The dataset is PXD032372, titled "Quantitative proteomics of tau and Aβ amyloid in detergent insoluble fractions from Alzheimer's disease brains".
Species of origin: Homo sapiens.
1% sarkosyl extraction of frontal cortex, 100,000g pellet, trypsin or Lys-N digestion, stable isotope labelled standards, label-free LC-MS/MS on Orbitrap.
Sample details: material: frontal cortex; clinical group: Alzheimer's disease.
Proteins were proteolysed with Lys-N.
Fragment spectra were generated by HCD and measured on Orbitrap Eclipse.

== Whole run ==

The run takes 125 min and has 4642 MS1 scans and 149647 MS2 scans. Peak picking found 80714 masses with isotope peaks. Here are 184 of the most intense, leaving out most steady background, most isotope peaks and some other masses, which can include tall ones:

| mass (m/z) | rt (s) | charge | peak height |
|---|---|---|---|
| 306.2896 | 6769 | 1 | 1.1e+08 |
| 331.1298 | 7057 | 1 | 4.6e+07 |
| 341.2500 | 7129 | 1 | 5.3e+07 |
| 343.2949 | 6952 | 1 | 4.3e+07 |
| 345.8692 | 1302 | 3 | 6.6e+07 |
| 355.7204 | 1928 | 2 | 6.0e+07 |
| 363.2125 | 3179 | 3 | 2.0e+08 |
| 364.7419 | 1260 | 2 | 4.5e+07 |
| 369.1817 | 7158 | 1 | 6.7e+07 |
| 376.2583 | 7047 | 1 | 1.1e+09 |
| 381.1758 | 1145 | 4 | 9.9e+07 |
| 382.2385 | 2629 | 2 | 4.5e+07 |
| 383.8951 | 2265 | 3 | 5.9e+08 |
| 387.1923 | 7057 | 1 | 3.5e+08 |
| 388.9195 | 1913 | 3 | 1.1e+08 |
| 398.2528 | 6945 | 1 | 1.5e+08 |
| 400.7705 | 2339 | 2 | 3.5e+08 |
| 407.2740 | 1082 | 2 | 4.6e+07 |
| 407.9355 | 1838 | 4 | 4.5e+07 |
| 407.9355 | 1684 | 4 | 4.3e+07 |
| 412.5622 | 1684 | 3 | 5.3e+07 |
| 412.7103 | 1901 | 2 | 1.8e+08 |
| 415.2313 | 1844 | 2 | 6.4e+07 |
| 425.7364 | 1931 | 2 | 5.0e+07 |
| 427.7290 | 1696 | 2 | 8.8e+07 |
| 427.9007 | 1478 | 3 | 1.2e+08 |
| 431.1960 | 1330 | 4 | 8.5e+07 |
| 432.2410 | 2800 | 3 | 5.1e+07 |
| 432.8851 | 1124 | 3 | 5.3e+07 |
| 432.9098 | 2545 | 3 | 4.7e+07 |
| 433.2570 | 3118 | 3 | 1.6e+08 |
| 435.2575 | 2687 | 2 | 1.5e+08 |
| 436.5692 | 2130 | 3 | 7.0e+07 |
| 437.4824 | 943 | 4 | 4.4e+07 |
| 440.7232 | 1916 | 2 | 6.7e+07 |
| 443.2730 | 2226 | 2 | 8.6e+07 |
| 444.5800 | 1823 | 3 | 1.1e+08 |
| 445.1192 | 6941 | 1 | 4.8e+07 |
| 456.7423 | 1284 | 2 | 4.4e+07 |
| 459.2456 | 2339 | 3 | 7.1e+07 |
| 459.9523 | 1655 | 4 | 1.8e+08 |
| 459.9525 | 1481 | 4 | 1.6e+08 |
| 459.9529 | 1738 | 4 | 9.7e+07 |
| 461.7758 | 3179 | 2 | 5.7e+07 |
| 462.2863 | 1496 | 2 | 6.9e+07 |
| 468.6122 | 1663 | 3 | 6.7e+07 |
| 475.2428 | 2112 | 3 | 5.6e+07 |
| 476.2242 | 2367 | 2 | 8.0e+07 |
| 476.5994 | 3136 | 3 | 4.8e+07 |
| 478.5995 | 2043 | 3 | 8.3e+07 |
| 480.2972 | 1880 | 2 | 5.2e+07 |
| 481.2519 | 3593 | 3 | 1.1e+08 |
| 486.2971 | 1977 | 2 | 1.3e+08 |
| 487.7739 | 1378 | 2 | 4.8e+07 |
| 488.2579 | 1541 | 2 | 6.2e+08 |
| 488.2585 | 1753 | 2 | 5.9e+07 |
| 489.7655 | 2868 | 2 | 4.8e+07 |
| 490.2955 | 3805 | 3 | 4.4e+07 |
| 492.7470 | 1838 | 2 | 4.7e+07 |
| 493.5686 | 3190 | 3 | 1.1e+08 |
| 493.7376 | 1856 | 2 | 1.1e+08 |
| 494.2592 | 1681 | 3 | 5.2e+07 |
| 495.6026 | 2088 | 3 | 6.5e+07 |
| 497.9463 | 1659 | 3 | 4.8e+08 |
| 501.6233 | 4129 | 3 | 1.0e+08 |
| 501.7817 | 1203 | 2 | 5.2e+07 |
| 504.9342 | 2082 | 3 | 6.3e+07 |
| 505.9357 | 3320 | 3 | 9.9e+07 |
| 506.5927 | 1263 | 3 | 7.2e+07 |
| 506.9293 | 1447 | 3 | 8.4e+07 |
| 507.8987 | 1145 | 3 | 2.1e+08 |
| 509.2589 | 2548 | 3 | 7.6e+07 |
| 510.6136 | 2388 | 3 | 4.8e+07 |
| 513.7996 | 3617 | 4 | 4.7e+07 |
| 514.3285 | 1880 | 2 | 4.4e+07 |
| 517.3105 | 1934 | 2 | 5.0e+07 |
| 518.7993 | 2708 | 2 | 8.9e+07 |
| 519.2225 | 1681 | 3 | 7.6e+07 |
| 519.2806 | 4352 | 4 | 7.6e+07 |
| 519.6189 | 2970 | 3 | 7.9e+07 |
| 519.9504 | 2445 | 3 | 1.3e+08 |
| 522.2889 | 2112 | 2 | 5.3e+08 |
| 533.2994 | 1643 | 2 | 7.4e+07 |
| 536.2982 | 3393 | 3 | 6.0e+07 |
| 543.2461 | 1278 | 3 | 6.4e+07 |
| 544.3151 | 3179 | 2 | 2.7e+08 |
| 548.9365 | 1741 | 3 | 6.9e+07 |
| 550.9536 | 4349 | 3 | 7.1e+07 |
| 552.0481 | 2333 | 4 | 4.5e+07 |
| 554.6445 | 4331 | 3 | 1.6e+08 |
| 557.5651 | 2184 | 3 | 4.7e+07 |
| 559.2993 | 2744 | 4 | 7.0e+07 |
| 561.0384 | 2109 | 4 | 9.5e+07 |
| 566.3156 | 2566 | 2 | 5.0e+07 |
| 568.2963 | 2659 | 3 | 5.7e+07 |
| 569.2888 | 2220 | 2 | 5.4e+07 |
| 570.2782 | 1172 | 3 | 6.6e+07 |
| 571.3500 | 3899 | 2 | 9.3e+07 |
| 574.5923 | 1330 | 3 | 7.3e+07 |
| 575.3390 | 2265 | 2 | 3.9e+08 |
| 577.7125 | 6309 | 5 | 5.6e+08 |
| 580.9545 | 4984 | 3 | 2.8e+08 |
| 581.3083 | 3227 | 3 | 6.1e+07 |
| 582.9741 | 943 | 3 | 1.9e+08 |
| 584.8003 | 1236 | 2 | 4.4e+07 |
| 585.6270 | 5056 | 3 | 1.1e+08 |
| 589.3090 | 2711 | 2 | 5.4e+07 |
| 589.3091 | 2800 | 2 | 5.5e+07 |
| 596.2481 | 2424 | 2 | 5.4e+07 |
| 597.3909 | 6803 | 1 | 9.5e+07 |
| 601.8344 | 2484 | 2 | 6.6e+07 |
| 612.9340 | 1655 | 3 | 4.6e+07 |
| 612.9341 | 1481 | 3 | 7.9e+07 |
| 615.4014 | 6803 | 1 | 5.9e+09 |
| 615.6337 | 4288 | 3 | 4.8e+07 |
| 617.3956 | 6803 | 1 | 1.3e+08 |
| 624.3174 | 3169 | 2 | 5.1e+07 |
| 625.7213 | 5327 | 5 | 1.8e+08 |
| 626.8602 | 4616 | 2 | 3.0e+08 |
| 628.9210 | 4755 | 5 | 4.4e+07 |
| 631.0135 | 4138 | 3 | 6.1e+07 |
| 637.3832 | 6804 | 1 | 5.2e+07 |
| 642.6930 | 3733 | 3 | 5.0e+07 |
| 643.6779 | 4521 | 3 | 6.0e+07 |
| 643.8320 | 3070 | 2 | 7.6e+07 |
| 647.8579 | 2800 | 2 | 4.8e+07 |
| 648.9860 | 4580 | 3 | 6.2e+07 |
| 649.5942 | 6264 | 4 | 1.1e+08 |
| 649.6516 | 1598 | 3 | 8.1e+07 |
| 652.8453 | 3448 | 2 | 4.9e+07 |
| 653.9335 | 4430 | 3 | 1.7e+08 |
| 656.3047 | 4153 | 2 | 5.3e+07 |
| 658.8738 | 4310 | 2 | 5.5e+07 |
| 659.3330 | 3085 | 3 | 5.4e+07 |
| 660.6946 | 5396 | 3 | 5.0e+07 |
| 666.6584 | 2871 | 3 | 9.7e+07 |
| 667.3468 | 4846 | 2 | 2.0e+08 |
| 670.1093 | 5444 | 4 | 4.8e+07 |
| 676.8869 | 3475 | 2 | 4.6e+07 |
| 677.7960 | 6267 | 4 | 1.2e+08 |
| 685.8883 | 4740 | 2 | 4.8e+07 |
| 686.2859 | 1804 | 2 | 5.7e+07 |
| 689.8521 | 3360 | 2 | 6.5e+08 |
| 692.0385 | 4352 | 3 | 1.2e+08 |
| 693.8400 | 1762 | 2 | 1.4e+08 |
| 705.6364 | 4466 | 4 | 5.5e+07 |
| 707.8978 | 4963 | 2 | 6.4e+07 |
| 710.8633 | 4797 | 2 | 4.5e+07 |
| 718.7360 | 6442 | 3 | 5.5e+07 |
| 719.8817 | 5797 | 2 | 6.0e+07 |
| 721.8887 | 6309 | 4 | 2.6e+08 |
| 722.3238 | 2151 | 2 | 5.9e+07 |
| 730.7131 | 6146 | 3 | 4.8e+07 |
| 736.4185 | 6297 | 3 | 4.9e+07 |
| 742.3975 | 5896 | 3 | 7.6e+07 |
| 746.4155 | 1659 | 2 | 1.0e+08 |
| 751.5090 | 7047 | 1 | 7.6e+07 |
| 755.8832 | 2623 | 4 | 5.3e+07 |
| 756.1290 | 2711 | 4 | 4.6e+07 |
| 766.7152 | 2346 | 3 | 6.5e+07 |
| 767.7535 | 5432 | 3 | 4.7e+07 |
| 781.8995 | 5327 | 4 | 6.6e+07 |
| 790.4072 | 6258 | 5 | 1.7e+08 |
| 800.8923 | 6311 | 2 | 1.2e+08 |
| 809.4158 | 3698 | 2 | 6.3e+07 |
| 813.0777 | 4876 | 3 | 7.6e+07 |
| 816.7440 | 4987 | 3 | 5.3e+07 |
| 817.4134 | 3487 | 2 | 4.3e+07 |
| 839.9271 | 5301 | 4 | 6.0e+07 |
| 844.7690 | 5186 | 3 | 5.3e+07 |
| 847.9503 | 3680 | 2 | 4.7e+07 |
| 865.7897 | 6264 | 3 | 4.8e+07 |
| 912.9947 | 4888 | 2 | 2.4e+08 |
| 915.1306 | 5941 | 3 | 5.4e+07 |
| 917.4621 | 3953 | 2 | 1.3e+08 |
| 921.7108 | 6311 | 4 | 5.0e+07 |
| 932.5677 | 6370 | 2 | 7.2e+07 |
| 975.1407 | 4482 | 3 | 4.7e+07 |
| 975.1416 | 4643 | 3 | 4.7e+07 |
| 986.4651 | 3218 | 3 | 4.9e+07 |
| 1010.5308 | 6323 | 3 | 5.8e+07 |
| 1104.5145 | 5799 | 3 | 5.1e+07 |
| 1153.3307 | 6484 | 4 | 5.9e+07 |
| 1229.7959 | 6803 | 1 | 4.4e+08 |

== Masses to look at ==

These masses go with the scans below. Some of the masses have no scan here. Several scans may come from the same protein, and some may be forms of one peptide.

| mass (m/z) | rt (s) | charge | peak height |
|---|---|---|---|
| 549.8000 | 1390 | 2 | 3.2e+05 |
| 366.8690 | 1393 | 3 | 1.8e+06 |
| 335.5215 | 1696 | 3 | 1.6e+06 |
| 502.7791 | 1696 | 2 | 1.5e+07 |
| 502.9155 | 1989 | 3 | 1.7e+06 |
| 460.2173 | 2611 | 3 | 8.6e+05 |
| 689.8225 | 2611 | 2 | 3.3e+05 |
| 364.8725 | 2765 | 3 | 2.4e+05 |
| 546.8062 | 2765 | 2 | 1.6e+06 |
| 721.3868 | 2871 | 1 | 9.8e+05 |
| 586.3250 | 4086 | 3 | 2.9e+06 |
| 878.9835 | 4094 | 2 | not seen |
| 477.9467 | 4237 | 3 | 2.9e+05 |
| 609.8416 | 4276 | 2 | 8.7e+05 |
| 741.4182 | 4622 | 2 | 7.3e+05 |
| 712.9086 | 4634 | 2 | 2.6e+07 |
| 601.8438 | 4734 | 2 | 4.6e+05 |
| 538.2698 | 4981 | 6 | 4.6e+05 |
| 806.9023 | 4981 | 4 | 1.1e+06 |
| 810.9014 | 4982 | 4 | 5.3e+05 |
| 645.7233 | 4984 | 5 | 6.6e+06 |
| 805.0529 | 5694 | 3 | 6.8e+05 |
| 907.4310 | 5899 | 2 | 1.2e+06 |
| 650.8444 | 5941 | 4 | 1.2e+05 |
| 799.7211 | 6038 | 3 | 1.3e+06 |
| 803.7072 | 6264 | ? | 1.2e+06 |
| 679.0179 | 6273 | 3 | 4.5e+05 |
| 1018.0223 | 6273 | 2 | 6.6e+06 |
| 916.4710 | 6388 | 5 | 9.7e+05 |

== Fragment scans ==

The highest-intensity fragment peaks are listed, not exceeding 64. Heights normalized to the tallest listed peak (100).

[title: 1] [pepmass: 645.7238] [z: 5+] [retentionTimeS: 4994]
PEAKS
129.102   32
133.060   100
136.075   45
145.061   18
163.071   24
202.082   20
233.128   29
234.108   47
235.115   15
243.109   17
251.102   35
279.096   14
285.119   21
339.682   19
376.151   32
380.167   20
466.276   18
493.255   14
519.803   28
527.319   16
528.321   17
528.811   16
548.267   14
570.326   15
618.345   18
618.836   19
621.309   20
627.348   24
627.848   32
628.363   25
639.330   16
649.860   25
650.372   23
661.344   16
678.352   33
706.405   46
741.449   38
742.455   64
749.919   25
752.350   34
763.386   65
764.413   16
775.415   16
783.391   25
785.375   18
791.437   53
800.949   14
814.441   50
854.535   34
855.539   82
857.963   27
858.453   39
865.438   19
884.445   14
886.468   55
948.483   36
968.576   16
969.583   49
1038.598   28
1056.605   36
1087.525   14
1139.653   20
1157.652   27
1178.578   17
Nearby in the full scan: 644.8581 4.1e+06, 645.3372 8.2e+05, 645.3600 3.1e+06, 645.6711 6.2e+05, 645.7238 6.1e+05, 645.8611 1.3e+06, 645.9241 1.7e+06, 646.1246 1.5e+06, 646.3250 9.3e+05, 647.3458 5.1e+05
Peptide: KHSLPDLPYDYGALEPHINAQIMQLHHS [99%]
Source protein: Superoxide dismutase [Mn], mitochondrial (SOD2, P04179)
Fragment ions: 763.386 [y13^2], 791.437 [b7], 136.075 [imm(Y)], 948.483 [y17^2], 752.350 [y6], 678.352 [b6], 376.151 [internal PYD], 380.167 [y3], 621.309 [y5], 865.438 [y7], 339.682 [b6^2], 466.276 [b4], 243.109 [y2], 1178.578 [y10], 661.344 [internal PHINAQ], 1087.525 [y19^2], 493.255 [y4], 884.445 [y15^2]
Probably co-isolated: KGDILTLLNSTN (2+, m/z 644.86): 133.060 [y1], 234.108 [y2], 527.319 [b5], 548.267 [y5], 628.363 [b6], 741.449 [b7], 854.535 [b8], 968.576 [b9]

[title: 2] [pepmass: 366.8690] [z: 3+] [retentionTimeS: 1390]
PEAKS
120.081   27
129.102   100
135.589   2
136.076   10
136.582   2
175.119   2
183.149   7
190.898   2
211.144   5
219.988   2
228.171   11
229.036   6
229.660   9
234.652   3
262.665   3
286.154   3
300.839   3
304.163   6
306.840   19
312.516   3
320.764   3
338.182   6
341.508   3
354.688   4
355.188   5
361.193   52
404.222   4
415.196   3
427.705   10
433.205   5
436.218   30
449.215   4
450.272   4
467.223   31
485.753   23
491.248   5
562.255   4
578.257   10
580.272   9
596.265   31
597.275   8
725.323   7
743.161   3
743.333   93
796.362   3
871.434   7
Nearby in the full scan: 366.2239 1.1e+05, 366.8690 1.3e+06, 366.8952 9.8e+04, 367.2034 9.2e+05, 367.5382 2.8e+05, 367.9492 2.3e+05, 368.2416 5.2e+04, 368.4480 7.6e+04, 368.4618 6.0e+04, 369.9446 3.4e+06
Peptide: KVKFEERY [99%]
Source protein: Large ribosomal subunit protein eL27 (RPL27, P61353)
Fragment ions: 743.333 [y5], 361.193 [prec-17^3], 467.223 [y3], 596.265 [y4], 436.218 [y6^2], 120.081 [imm(F)], 485.753 [y7^2], 228.171 [b2], 427.705 [y6-17^2], 136.076 [imm(Y)], 578.257 [y4-18], 871.434 [y6], 725.323 [y5-18], 338.182 [y2], 211.144 [b2-17], 449.215 [y3-18], 415.196 [internal EER]

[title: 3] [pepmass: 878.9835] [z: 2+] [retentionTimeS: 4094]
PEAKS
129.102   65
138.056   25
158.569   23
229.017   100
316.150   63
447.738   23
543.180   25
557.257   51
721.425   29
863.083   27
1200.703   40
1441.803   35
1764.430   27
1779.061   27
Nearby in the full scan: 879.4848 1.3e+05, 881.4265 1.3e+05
Peptide: KLGQYIRLVEPGSPAE [60%]
Source protein: Na(+)/H(+) exchange regulatory cofactor NHE-RF1 (NHERF1, O14745), if the peptide is right
Fragment ions: 316.150 [y3], 557.257 [y6], 1200.703 [b10], 1441.803 [b13], 721.425 [b13^2]

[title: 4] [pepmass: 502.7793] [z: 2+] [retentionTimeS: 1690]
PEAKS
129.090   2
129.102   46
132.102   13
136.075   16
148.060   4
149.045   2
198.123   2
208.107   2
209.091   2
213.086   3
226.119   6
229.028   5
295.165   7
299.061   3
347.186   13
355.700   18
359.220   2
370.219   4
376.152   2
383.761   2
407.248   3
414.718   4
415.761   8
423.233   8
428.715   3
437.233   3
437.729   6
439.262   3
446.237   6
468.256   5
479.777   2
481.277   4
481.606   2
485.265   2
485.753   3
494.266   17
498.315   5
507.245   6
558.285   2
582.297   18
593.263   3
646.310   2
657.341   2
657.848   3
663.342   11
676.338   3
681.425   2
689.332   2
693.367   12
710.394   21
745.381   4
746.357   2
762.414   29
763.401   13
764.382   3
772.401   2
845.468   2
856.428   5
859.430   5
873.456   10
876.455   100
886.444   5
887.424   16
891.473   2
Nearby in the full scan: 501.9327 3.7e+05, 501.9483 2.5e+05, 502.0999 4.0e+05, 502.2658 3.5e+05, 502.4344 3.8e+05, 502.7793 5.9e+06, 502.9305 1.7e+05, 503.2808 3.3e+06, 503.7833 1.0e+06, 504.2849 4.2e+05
Peptide: KNVRPDYL [99%]
Source protein: Superoxide dismutase [Mn], mitochondrial (SOD2, P04179)
Fragment ions: 876.455 [y7], 762.414 [y6], 710.394 [b6], 355.700 [b6^2], 494.266 [prec-17^2], 136.075 [imm(Y)], 132.102 [y1], 347.186 [b6-17^2], 693.367 [b6-17], 663.342 [y5], 873.456 [b7], 295.165 [y2], 226.119 [b2-17], 507.245 [y4], 498.315 [b4], 468.256 [internal VRPD], 859.430 [y7-17], 856.428 [b7-17], 745.381 [y6-17], 370.219 [internal NVR], 213.086 [internal PD], 437.233 [b7^2], 428.715 [b7-17^2], 845.468 [a7], 376.152 [internal PDY]

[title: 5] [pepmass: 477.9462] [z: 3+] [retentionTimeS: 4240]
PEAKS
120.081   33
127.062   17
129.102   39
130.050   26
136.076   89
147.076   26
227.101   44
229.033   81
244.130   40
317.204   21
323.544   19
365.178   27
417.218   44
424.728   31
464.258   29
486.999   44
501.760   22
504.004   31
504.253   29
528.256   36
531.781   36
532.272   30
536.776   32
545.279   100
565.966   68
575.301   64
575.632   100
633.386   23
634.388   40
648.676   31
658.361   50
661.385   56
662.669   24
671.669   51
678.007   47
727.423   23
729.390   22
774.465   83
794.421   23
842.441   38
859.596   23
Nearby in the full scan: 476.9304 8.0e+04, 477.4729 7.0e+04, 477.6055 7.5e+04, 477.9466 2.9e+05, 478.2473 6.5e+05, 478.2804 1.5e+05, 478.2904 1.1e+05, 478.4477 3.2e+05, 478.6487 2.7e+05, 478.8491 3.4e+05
Peptide: MIRFILIQNRAG [90%]
Source protein: AP-2 complex subunit sigma (AP2S1, P53680)
Fragment ions: 545.279 [y5], 774.465 [b6], 661.385 [b5], 658.361 [y6], 417.218 [y4], 528.256 [y5-17], 120.081 [imm(F)], 147.076 [y2], 633.386 [a5]

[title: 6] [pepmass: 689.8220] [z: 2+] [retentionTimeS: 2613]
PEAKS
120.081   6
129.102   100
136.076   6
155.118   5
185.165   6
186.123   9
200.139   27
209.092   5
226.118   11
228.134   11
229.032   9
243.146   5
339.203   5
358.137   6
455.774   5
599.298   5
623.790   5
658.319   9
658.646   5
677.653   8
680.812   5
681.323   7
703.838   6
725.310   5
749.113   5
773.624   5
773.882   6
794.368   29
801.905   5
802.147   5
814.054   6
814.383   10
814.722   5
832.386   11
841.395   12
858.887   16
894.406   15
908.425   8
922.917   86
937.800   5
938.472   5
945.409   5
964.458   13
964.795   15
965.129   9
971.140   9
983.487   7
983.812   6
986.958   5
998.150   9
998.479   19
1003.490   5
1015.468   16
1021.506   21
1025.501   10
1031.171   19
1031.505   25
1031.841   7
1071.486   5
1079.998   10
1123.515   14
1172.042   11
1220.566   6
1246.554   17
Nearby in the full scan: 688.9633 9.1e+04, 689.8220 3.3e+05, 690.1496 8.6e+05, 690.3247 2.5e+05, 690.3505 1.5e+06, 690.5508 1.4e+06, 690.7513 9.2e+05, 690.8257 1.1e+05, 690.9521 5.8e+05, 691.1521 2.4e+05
Peptide: KGPSGYGFNLHSD [90%]
Source protein: Na(+)/H(+) exchange regulatory cofactor NHE-RF1 (NHERF1, O14745)
Fragment ions: 794.368 [b8], 1021.506 [b10], 186.123 [b2], 908.425 [b9], 136.076 [imm(Y)], 120.081 [imm(F)], 358.137 [y3], 680.812 [prec-18^2], 1003.490 [b10-18]

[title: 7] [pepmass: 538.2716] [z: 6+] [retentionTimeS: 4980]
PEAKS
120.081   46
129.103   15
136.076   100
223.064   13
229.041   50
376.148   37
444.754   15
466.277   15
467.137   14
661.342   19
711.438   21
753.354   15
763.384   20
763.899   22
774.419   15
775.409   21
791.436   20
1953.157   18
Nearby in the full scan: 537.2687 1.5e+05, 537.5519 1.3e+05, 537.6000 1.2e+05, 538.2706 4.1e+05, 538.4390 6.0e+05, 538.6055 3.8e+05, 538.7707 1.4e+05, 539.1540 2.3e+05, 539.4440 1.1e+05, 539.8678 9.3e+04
The same neutral mass as scan 1, at another charge and at about the same time. Recurring here: scan 1's b4, b7 and y13^2.
Peptide: KHSLPDLPYDYGALEPHINAQIMQLHHS [60%]
Source protein: Superoxide dismutase [Mn], mitochondrial (SOD2, P04179), if the peptide is right
Fragment ions: 136.076 [imm(Y)], 376.148 [internal PYD], 763.384 [y13^2], 791.436 [b7], 661.342 [b6-17], 774.419 [b7-17], 466.277 [b4], 444.754 [b8^2]

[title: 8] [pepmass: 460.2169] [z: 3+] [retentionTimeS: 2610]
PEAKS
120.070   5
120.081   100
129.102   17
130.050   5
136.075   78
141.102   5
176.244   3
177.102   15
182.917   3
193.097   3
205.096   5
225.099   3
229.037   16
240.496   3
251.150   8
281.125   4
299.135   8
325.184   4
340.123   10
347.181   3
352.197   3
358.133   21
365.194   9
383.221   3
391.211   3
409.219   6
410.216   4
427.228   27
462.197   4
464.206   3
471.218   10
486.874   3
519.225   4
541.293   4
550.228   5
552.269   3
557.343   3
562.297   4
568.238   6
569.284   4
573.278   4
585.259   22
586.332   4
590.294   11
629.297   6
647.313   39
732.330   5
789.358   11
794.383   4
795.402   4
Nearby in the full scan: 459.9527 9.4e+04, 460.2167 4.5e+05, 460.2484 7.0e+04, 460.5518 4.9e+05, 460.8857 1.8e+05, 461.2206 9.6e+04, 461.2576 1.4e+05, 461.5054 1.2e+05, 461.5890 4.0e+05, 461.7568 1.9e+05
Peptide: KGPSGYGFNLHSD [99%]
Source protein: Na(+)/H(+) exchange regulatory cofactor NHE-RF1 (NHERF1, O14745)
Fragment ions: 120.081 [imm(F)], 136.075 [imm(Y)], 647.313 [b7], 427.228 [b5], 585.259 [y5], 358.133 [y3], 177.102 [internal GF-28], 789.358 [y7], 590.294 [b6], 471.218 [y4], 340.123 [y3-18], 365.194 [internal NLH], 251.150 [internal LH], 299.135 [internal GPSG], 409.219 [b5-18], 568.238 [y5-17], 629.297 [b7-18], 205.096 [internal GF], 732.330 [y6], 562.297 [a6], 462.197 [internal PSGYG], 794.383 [b8], 225.099 [internal HS], 352.197 [b4-18]

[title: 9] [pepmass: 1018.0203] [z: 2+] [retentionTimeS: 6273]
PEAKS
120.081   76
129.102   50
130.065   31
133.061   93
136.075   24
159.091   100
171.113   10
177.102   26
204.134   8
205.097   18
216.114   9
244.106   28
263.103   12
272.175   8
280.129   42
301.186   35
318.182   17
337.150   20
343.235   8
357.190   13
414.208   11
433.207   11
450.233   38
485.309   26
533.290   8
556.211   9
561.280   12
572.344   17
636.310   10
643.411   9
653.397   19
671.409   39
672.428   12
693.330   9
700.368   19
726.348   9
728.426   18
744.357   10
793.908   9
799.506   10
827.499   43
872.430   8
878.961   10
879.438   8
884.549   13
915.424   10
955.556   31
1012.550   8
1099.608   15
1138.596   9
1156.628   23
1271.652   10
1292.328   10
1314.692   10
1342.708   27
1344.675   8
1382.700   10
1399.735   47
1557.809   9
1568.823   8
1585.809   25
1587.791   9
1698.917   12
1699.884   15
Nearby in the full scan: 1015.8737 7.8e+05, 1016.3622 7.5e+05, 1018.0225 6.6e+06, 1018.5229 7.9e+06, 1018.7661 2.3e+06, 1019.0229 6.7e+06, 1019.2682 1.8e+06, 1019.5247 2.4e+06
Peptide: KLTAASVGVQGSGWGWLGFN [99%]
Source protein: Superoxide dismutase [Mn], mitochondrial (SOD2, P04179)
Fragment ions: 159.091 [imm(W)], 133.061 [y1], 120.081 [imm(F)], 1399.735 [b15], 827.499 [b9], 280.129 [y2], 671.409 [b7], 450.233 [y4], 955.556 [b10], 244.106 [internal GW], 1342.708 [b14], 177.102 [internal GF-28], 485.309 [b5], 1585.809 [b16], 1156.628 [b13], 337.150 [y3], 700.368 [b15^2], 653.397 [b7-18], 205.097 [internal GF], 728.426 [b8], 572.344 [b6], 318.182 [internal LGF], 1099.608 [b12], 357.190 [internal GWL], 263.103 [y2-17], 433.207 [y4-17], 1382.700 [b15-17], 171.113 [internal LG], 799.506 [a9], 636.310 [y5], 216.114 [internal GW-28], 1557.809 [a16], 643.411 [a7], 693.330 [y6], 343.235 [b3]

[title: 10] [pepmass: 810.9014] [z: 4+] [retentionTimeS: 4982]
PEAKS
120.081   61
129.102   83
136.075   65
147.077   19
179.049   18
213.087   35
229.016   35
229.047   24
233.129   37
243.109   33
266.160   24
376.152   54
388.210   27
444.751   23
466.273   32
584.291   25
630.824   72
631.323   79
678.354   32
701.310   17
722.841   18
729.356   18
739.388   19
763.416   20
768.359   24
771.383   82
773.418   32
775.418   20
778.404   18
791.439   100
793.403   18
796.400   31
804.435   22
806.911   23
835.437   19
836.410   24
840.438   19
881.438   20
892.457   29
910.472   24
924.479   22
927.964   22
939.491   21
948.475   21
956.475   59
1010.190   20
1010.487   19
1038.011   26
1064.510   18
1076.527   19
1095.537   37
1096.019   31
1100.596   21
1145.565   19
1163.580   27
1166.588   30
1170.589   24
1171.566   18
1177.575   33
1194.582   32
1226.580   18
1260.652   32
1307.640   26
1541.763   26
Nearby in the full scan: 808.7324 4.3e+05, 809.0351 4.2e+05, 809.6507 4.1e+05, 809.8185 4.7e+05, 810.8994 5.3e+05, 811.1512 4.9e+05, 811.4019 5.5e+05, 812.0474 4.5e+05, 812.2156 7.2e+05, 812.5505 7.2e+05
Relative to scan 1, this peptide measures about 15.99 Da heavier. Recurring here: scan 1's b4, b6, b7 and y2. Moved by the same mass, divided by the ion's charge: scan 1's y6 to 768.359, y7 to 881.438, y10 to 1194.582, y13^2 to 771.383, y15^2 to 892.457.
Peptide: KHSLPDLPYDYGALEPHINAQIM[+15.9949]QLHHS [99%]
Source protein: Superoxide dismutase [Mn], mitochondrial (SOD2, P04179)
Fragment ions: 791.439 [b7], 771.383 [y13^2], 136.075 [imm(Y)], 956.475 [y17^2], 376.152 [internal PYD], 1095.537 [y19^2], 243.109 [y2], 466.273 [b4], 1194.582 [y10], 773.418 [b7-18], 678.354 [b6], 1166.588 [b10], 892.457 [y15^2], 388.210 [internal LHH], 1541.763 [y13], 1038.011 [y18^2], 1307.640 [y11], 266.160 [b2], 768.359 [y6], 444.751 [b8^2], 924.479 [y17-64^2], 927.964 [y16^2], 881.438 [y7], 739.388 [y13-64^2], 729.356 [b13^2], 1171.566 [b21-18^2], 701.310 [internal PDLPYD]

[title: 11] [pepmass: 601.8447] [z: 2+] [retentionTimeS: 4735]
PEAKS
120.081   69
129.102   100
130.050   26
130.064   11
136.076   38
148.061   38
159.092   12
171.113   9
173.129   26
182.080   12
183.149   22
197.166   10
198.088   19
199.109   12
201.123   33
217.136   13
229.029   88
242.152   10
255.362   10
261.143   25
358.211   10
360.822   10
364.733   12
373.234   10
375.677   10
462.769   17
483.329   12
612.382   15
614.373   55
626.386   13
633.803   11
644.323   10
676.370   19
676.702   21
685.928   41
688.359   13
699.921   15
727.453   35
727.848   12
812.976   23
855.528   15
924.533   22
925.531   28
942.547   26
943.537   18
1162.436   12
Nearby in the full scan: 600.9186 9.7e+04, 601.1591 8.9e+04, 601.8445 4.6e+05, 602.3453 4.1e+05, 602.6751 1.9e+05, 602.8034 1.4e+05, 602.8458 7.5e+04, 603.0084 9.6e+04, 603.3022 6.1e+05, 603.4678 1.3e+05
Peptide: KQLLMLQSLE [99%]
Source protein: AP-2 complex subunit sigma (AP2S1, P53680)
Fragment ions: 614.373 [b5], 148.061 [y1], 727.453 [b6], 942.547 [b8], 130.050 [y1-18], 261.143 [y2], 924.533 [b8-18], 462.769 [b8-18^2], 483.329 [b4]

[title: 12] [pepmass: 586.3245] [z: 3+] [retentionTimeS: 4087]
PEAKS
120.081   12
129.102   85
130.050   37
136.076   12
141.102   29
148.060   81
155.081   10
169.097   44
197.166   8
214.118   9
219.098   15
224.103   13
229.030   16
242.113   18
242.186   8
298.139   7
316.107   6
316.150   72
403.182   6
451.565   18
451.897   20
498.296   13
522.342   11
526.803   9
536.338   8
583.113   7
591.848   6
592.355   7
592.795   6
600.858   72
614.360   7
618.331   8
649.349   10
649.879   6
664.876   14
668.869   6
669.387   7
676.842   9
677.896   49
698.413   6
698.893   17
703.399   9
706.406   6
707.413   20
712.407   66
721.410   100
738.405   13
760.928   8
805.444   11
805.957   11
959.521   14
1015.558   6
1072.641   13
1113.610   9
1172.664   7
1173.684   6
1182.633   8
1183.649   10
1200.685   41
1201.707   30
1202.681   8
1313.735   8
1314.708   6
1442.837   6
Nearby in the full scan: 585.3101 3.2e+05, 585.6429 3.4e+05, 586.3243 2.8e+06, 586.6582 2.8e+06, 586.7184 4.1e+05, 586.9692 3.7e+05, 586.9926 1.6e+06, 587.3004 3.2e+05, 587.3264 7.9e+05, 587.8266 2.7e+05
Peptide: KLGQYIRLVEPGSPAE [90%]
Source protein: Na(+)/H(+) exchange regulatory cofactor NHE-RF1 (NHERF1, O14745)
Fragment ions: 721.410 [b13^2], 148.060 [y1], 600.858 [b10^2], 316.150 [y3], 712.407 [b13-18^2], 677.896 [b12^2], 169.097 [internal PA], 130.050 [y1-18], 141.102 [b3-18^2], 242.113 [internal PGS], 219.098 [y2], 224.103 [internal PGS-18], 136.076 [imm(Y)], 155.081 [internal PG], 536.338 [b9^2], 760.928 [b14-18^2], 242.186 [b2], 298.139 [y3-18], 592.355 [b10-18^2 M+1], 669.387 [b12-17^2], 403.182 [y4], 591.848 [b10-18^2]

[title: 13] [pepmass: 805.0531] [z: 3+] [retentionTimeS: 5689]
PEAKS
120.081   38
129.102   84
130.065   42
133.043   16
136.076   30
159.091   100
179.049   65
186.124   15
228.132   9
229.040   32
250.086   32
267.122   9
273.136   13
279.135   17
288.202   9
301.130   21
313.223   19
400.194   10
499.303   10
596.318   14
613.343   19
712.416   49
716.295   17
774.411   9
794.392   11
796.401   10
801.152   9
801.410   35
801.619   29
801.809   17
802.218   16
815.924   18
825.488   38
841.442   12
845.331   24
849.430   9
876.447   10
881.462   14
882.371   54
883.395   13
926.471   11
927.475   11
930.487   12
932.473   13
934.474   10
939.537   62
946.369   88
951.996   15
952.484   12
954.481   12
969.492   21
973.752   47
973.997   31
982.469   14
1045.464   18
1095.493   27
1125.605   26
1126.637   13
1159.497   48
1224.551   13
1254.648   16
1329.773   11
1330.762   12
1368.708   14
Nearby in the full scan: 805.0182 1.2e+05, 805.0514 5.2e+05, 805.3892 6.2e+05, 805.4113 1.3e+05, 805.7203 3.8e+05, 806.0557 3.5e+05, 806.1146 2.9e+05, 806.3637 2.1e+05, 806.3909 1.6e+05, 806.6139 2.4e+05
Peptide: KAIWNVINWENVTERYM[+15.9949]AC[+57.0215] [99%]
Source protein: Superoxide dismutase [Mn], mitochondrial (SOD2, P04179)
Fragment ions: 159.091 [imm(W)], 946.369 [y7], 179.049 [y1], 939.537 [b8], 882.371 [y7-64], 712.416 [b6], 1159.497 [y9], 825.488 [b7], 250.086 [y2], 136.076 [imm(Y)], 1095.493 [y9-64], 1125.605 [b9], 845.331 [y6], 301.130 [internal WN], 313.223 [b3], 613.343 [b5], 1045.464 [y8], 716.295 [y5], 1254.648 [b10], 133.043 [imm(C(cam))], 596.318 [b5-17], 1368.708 [b11], 273.136 [internal WN-28], 927.475 [b15^2], 499.303 [b4], 228.132 [internal IN], 849.430 [b14^2]

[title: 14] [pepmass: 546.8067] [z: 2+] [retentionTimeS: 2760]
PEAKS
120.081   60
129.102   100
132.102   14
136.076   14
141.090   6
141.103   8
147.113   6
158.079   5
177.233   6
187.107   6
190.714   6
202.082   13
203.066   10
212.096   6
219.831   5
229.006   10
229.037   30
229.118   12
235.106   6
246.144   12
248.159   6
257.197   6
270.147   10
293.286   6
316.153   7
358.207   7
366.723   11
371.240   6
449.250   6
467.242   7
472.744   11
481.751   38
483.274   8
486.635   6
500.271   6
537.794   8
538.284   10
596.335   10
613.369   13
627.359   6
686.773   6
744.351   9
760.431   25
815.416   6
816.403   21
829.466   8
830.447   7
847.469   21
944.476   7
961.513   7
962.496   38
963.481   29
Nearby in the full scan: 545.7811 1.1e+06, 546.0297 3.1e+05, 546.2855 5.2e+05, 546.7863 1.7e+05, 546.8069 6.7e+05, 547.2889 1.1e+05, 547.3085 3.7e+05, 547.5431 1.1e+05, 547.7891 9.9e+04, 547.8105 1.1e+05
Peptide: KKNELFSNL [99%]
Source protein: Na(+)/H(+) exchange regulatory cofactor NHE-RF1 (NHERF1, O14745)
Fragment ions: 120.081 [imm(F)], 760.431 [b6], 847.469 [b7], 132.102 [y1], 613.369 [b5], 229.118 [y2-17], 246.144 [y2], 472.744 [b8-17^2], 596.335 [b5-17], 829.466 [b7-18], 537.794 [prec-18^2], 944.476 [b8-17], 830.447 [b7-17], 961.513 [b8], 316.153 [y3-17], 371.240 [b3], 257.197 [b2]

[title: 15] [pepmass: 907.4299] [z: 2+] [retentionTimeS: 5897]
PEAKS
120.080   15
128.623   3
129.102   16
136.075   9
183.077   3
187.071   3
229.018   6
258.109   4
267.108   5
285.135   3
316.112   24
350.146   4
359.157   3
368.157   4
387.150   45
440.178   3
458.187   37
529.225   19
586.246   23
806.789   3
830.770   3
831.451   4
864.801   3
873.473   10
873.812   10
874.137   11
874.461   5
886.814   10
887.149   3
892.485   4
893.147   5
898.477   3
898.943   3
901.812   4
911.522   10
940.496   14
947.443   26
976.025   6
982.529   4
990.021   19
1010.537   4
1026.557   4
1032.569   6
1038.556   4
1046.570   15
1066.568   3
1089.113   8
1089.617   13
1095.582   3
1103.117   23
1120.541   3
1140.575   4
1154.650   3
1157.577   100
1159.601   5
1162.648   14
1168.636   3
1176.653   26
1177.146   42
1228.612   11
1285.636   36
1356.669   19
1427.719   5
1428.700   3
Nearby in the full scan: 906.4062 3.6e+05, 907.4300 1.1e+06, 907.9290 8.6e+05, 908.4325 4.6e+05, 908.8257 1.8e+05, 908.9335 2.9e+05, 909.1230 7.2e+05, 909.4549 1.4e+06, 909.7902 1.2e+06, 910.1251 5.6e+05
Peptide: [+42.0106]-SADAAAGAPLPRLC[+57.0215]C[+57.0215]LE [90%]
Source protein: Na(+)/H(+) exchange regulatory cofactor NHE-RF1 (NHERF1, O14745)
Fragment ions: 1157.577 [y9], 387.150 [b4], 458.187 [b5], 1285.636 [y11], 947.443 [y7], 316.112 [b3], 586.246 [b7], 1356.669 [y12], 529.225 [b6], 1228.612 [y10], 1427.719 [y13], 258.109 [internal ADA], 187.071 [internal AD], 440.178 [b5-18], 183.077 [b2-18], 359.157 [a4]

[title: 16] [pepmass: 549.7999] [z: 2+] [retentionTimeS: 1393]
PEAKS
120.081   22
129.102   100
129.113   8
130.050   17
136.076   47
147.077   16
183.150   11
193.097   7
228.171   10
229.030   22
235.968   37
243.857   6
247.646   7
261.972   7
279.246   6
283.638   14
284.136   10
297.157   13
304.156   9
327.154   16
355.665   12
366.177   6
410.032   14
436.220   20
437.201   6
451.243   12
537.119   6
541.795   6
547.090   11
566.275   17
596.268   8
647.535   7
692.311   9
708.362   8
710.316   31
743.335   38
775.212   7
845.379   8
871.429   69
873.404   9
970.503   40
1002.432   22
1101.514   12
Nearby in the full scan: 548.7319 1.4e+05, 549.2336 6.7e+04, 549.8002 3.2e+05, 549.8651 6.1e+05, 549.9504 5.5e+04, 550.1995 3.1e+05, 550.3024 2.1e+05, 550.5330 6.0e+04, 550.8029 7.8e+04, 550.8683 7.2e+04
The same neutral mass as scan 2, at another charge and at about the same time. Shared peaks include that scan's b2, y4, y5, y6 and y6^2.
Peptide: KVKFEERY [99%]
Source protein: Large ribosomal subunit protein eL27 (RPL27, P61353)
Fragment ions: 871.429 [y6], 136.076 [imm(Y)], 970.503 [y7], 743.335 [y5], 120.081 [imm(F)], 436.220 [y6^2], 228.171 [b2], 596.268 [y4], 129.113 [imm(R)]

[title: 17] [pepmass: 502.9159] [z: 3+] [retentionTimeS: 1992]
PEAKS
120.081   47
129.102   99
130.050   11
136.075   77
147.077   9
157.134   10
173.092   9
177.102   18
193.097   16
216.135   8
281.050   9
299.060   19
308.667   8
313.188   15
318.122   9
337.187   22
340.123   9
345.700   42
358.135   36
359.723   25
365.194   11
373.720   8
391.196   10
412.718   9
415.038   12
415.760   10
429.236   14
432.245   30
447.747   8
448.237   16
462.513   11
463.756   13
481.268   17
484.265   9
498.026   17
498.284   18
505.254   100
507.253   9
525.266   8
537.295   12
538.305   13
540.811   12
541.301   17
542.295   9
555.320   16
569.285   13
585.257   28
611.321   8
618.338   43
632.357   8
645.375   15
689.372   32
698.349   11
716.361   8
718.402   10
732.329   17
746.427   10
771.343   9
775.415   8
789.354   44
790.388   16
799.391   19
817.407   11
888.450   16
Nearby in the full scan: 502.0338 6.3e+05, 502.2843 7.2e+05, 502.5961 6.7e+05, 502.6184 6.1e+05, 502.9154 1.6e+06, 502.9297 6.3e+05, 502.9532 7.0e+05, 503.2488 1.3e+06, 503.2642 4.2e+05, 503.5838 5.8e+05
Relative to scan 8, the neutral mass is about 128.10 Da heavier. The peaks in common include that scan's y3, y5, y6 and y7. Moved by the same mass: scan 8's b5 to 555.320 (b6 here), b6 to 718.402 (b7 here), b7 to 775.415 (b8 here).
Peptide: KKGPSGYGFNLHSD [90%]
Source protein: Na(+)/H(+) exchange regulatory cofactor NHE-RF1 (NHERF1, O14745)
Fragment ions: 129.102 [b2^2], 136.075 [imm(Y)], 120.081 [imm(F)], 789.354 [y7], 358.135 [y3], 585.257 [y5], 481.268 [b5-17], 732.329 [y6], 555.320 [b6], 538.305 [b6-17], 365.194 [internal NLH], 718.402 [b7], 771.343 [y7-18], 340.123 [y3-18], 775.415 [b8]
Probably co-isolated: KAVENSSTAIGIRC[+57.0215] (3+, m/z 502.60): 505.254 [y4], 542.295 [b5], 618.338 [y5], 689.372 [y6], 817.407 [b8]

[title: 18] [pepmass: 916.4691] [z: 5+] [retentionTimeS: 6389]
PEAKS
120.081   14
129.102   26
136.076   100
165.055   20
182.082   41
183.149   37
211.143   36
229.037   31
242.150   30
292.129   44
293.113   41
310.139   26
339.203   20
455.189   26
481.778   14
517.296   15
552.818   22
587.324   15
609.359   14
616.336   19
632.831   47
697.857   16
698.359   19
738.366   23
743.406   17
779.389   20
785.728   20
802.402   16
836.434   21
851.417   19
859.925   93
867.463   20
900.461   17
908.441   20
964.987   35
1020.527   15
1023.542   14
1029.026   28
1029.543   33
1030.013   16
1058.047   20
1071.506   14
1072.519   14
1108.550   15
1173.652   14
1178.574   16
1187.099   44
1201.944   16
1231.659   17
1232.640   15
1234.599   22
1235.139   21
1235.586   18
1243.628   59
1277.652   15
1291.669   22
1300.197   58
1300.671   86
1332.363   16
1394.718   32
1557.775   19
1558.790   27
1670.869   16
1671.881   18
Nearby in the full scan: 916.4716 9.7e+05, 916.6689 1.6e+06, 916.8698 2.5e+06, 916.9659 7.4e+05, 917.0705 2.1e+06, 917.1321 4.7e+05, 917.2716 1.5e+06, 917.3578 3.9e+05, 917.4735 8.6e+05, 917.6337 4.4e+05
Peptide: KERGHLQIAAC[+57.0215]PNQDPLQGTTGLIPLLGIDVWEHAYYLQY [90%]
Source protein: Superoxide dismutase [Mn], mitochondrial (SOD2, P04179)
Fragment ions: 136.076 [imm(Y)], 859.925 [b15^2], 1243.628 [b23^2], 1300.197 [b24^2], 632.831 [b11^2], 1187.099 [b22^2], 292.129 [y2-18], 293.113 [y2-17], 182.082 [y1], 183.149 [internal PL-28], 211.143 [internal PL], 964.987 [b17^2], 242.150 [internal LQ], 1029.026 [b18^2], 455.189 [internal PNQD], 310.139 [y2], 1291.669 [b24-17^2], 552.818 [b10^2], 1235.139 [b23-17^2], 908.441 [b16^2], 339.203 [internal PLQ], 851.417 [b15-17^2], 802.402 [b14^2], 1178.574 [b22-17^2], 1020.527 [b18-17^2], 517.296 [b9^2], 481.778 [b8^2], 609.359 [internal PLLGID]

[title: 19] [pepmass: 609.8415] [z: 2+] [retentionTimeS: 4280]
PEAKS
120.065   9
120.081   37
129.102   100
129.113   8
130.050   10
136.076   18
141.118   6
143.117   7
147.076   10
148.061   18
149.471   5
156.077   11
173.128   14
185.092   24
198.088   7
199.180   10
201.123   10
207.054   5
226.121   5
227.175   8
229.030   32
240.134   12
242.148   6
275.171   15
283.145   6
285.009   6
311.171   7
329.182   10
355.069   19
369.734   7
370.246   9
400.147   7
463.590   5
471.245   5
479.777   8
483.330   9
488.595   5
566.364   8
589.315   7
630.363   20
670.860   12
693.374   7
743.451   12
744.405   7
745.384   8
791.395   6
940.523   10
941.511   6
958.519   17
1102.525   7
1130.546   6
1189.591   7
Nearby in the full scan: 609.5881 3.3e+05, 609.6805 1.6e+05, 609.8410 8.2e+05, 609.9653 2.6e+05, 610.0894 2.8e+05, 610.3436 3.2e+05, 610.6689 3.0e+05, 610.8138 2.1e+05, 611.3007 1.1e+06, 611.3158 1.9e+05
Compared with scan 11, this peptide measures about 15.99 Da heavier. Shared peaks include that scan's b4 and y1. Moved by the same mass: that scan's b5 to 630.363, b6 to 743.451.
Peptide: KQLLM[+15.9949]LQSLE [99%]
Source protein: AP-2 complex subunit sigma (AP2S1, P53680)
Fragment ions: 630.363 [b5], 148.061 [y1], 743.451 [b6], 240.134 [b2-17], 130.050 [y1-18], 940.523 [b8-18], 370.246 [b3], 483.330 [b4], 479.777 [b8^2], 566.364 [b5-64], 589.315 [y5], 941.511 [b8-17]

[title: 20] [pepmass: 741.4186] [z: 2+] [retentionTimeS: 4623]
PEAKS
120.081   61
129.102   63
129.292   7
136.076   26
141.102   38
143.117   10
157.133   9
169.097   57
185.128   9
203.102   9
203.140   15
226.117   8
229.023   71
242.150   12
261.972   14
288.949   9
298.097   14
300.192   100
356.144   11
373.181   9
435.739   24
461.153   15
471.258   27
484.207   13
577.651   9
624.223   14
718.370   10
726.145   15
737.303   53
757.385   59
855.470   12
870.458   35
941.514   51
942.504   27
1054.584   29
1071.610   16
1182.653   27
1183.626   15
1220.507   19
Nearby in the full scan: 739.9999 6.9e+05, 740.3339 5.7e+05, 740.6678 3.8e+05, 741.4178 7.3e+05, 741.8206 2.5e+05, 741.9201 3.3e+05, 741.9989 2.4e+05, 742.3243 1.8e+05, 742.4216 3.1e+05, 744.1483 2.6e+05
Peptide: KGD[+57.0215]VTAQIALQPAL [30%]
Source protein: Superoxide dismutase [Mn], mitochondrial (SOD2, P04179), if the peptide is right
Fragment ions: 300.192 [y3], 757.385 [b7], 169.097 [b2-17], 941.514 [b9], 1054.584 [b10], 471.258 [b9^2], 1182.653 [b11], 435.739 [b8^2], 203.140 [y2], 242.150 [internal QI], 185.128 [y2-18], 226.117 [internal QP]

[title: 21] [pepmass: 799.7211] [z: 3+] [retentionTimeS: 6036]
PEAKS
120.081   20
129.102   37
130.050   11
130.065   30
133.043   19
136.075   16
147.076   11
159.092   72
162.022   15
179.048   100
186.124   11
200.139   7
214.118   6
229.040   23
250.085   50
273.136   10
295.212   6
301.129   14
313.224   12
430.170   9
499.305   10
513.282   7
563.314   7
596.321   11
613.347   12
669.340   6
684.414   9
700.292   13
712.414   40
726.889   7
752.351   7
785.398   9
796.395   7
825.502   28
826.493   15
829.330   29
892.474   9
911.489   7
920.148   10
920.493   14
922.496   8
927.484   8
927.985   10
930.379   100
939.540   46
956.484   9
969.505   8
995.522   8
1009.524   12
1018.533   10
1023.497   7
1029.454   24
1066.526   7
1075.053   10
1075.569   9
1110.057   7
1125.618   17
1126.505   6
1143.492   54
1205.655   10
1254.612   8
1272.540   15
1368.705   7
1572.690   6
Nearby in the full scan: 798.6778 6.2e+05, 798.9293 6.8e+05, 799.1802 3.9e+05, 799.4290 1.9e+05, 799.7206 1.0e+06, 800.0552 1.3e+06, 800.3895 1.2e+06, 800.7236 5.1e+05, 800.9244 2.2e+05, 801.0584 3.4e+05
Relative to scan 13, this peptide measures about 16.00 Da lighter. The peaks in common include scan 13's b6, b7, b8, b9, b11, b15^2, y1 and y2. Shifted by that mass: scan 13's y5 to 700.292, y6 to 829.330, y7 to 930.379, y8 to 1029.454, y9 to 1143.492.
Peptide: KAIWNVINWENVTERYMAC[+57.0215] [99%]
Source protein: Superoxide dismutase [Mn], mitochondrial (SOD2, P04179)
Fragment ions: 179.048 [y1], 930.379 [y7], 159.092 [imm(W)], 1143.492 [y9], 250.085 [y2], 939.540 [b8], 712.414 [b6], 829.330 [y6], 825.502 [b7], 1029.454 [y8], 133.043 [imm(C(cam))], 1125.618 [b9], 136.075 [imm(Y)], 1272.540 [y10], 301.129 [internal WN], 700.292 [y5], 613.347 [b5], 313.224 [b3], 596.321 [b5-17], 186.124 [internal NV-28], 499.305 [b4], 927.985 [b15^2 M+1], 273.136 [internal WN-28], 430.170 [internal NWE], 684.414 [a6], 927.484 [b15^2], 1110.057 [b18^2], 513.282 [internal IWNV], 563.314 [b9^2], 200.139 [b2], 1368.705 [b11], 214.118 [internal NV], 1126.505 [y18-17^2], 295.212 [b3-18]

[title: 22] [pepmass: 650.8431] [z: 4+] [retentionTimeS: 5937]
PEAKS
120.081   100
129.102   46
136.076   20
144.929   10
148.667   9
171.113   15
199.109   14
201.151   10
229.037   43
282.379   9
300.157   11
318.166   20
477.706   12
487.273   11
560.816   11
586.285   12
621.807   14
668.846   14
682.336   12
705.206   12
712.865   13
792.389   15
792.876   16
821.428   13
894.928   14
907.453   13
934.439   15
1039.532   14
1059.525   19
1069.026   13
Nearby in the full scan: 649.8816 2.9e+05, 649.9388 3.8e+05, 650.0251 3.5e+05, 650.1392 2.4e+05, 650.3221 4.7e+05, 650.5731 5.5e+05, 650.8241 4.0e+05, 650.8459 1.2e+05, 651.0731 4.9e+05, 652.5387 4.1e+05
Peptide: unassigned

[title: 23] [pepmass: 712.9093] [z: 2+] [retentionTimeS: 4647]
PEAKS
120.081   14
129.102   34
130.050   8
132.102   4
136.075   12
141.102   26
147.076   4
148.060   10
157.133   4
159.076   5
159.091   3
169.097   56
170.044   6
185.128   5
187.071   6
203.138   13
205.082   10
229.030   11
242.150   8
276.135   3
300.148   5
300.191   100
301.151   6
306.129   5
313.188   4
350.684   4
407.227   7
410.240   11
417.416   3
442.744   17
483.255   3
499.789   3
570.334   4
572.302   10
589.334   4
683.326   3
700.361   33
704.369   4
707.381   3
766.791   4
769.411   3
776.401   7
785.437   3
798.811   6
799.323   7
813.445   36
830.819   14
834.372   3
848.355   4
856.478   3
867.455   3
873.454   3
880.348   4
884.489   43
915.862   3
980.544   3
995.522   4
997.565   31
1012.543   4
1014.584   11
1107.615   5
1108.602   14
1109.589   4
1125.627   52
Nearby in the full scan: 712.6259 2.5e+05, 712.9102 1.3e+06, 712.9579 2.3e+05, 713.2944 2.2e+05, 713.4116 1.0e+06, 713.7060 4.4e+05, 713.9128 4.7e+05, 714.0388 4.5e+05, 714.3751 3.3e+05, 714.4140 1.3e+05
Peptide: KGDVTAQIALQPAL [99%]
Source protein: Superoxide dismutase [Mn], mitochondrial (SOD2, P04179)
Fragment ions: 300.191 [y3], 169.097 [b2-17], 1125.627 [b11], 884.489 [b9], 813.445 [b8], 700.361 [b7], 997.565 [b10], 442.744 [b9^2], 1108.602 [b11-17], 203.138 [y2], 410.240 [y4-18], 572.302 [b6], 242.150 [internal QI], 407.227 [b8^2], 301.151 [b3], 1107.615 [b11-18], 185.128 [y2-18], 313.188 [internal AQI], 350.684 [b7^2], 132.102 [y1], 483.255 [b5-18], 980.544 [b10-17], 867.455 [b9-17]

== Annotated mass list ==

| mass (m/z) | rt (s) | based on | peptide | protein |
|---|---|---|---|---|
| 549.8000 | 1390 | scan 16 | KVKFEERY | RPL27 |
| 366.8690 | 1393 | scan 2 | KVKFEERY | RPL27 |
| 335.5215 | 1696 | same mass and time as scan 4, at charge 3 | KNVRPDYL | SOD2 |
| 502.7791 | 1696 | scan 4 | KNVRPDYL | SOD2 |
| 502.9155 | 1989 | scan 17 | KKGPSGYGFNLHSD | NHERF1 |
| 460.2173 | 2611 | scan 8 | KGPSGYGFNLHSD | NHERF1 |
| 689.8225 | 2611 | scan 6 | KGPSGYGFNLHSD | NHERF1 |
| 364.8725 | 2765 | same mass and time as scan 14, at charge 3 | KKNELFSNL | NHERF1 |
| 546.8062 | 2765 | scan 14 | KKNELFSNL | NHERF1 |
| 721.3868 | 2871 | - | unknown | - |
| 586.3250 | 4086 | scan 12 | KLGQYIRLVEPGSPAE | NHERF1 |
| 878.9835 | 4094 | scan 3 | KLGQYIRLVEPGSPAE (uncertain) | NHERF1, if the peptide is right |
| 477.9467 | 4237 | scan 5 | MIRFILIQNRAG | AP2S1 |
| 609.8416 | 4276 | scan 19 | KQLLM[+15.9949]LQSLE | AP2S1 |
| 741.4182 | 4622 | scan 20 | KGD[+57.0215]VTAQIALQPAL (only a guess) | SOD2, if the peptide is right |
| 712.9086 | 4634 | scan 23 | KGDVTAQIALQPAL | SOD2 |
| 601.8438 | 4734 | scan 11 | KQLLMLQSLE | AP2S1 |
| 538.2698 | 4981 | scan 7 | KHSLPDLPYDYGALEPHINAQIMQLHHS (uncertain) | SOD2, if the peptide is right |
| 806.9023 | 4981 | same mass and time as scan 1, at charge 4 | KHSLPDLPYDYGALEPHINAQIMQLHHS | SOD2 |
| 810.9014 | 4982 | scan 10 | KHSLPDLPYDYGALEPHINAQIM[+15.9949]QLHHS | SOD2 |
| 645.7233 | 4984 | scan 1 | KHSLPDLPYDYGALEPHINAQIMQLHHS | SOD2 |
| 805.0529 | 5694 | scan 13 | KAIWNVINWENVTERYM[+15.9949]AC[+57.0215] | SOD2 |
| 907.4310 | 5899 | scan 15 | [+42.0106]-SADAAAGAPLPRLC[+57.0215]C[+57.0215]LE | NHERF1 |
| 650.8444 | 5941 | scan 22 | unknown | - |
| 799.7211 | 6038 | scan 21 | KAIWNVINWENVTERYMAC[+57.0215] | SOD2 |
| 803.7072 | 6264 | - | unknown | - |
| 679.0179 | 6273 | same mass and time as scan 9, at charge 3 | KLTAASVGVQGSGWGWLGFN | SOD2 |
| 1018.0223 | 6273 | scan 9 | KLTAASVGVQGSGWGWLGFN | SOD2 |
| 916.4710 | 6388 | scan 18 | KERGHLQIAAC[+57.0215]PNQDPLQGTTGLIPLLGIDVWEHAYYLQY | SOD2 |

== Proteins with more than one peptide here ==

- Scans 1, 4, 9, 10, 13, 18, 21 and 23: 6 peptides of Superoxide dismutase [Mn], mitochondrial (SOD2, P04179). These scans cover residues 25-52, 75-88 and 134-220 of its 222 residues. Scans 7 and 20 may belong here too.
- Scans 5, 11 and 19: 2 peptides of AP-2 complex subunit sigma (AP2S1, P53680). These scans cover residues 1-12 and 133-142 of its 142 residues.
- Scans 6, 8, 12, 14, 15 and 17: 5 peptides of Na(+)/H(+) exchange regulatory cofactor NHE-RF1 (NHERF1, O14745). These scans cover residues 2-18, 34-49, 158-171 and 350-358 of its 358 residues. Scan 3 may belong here too.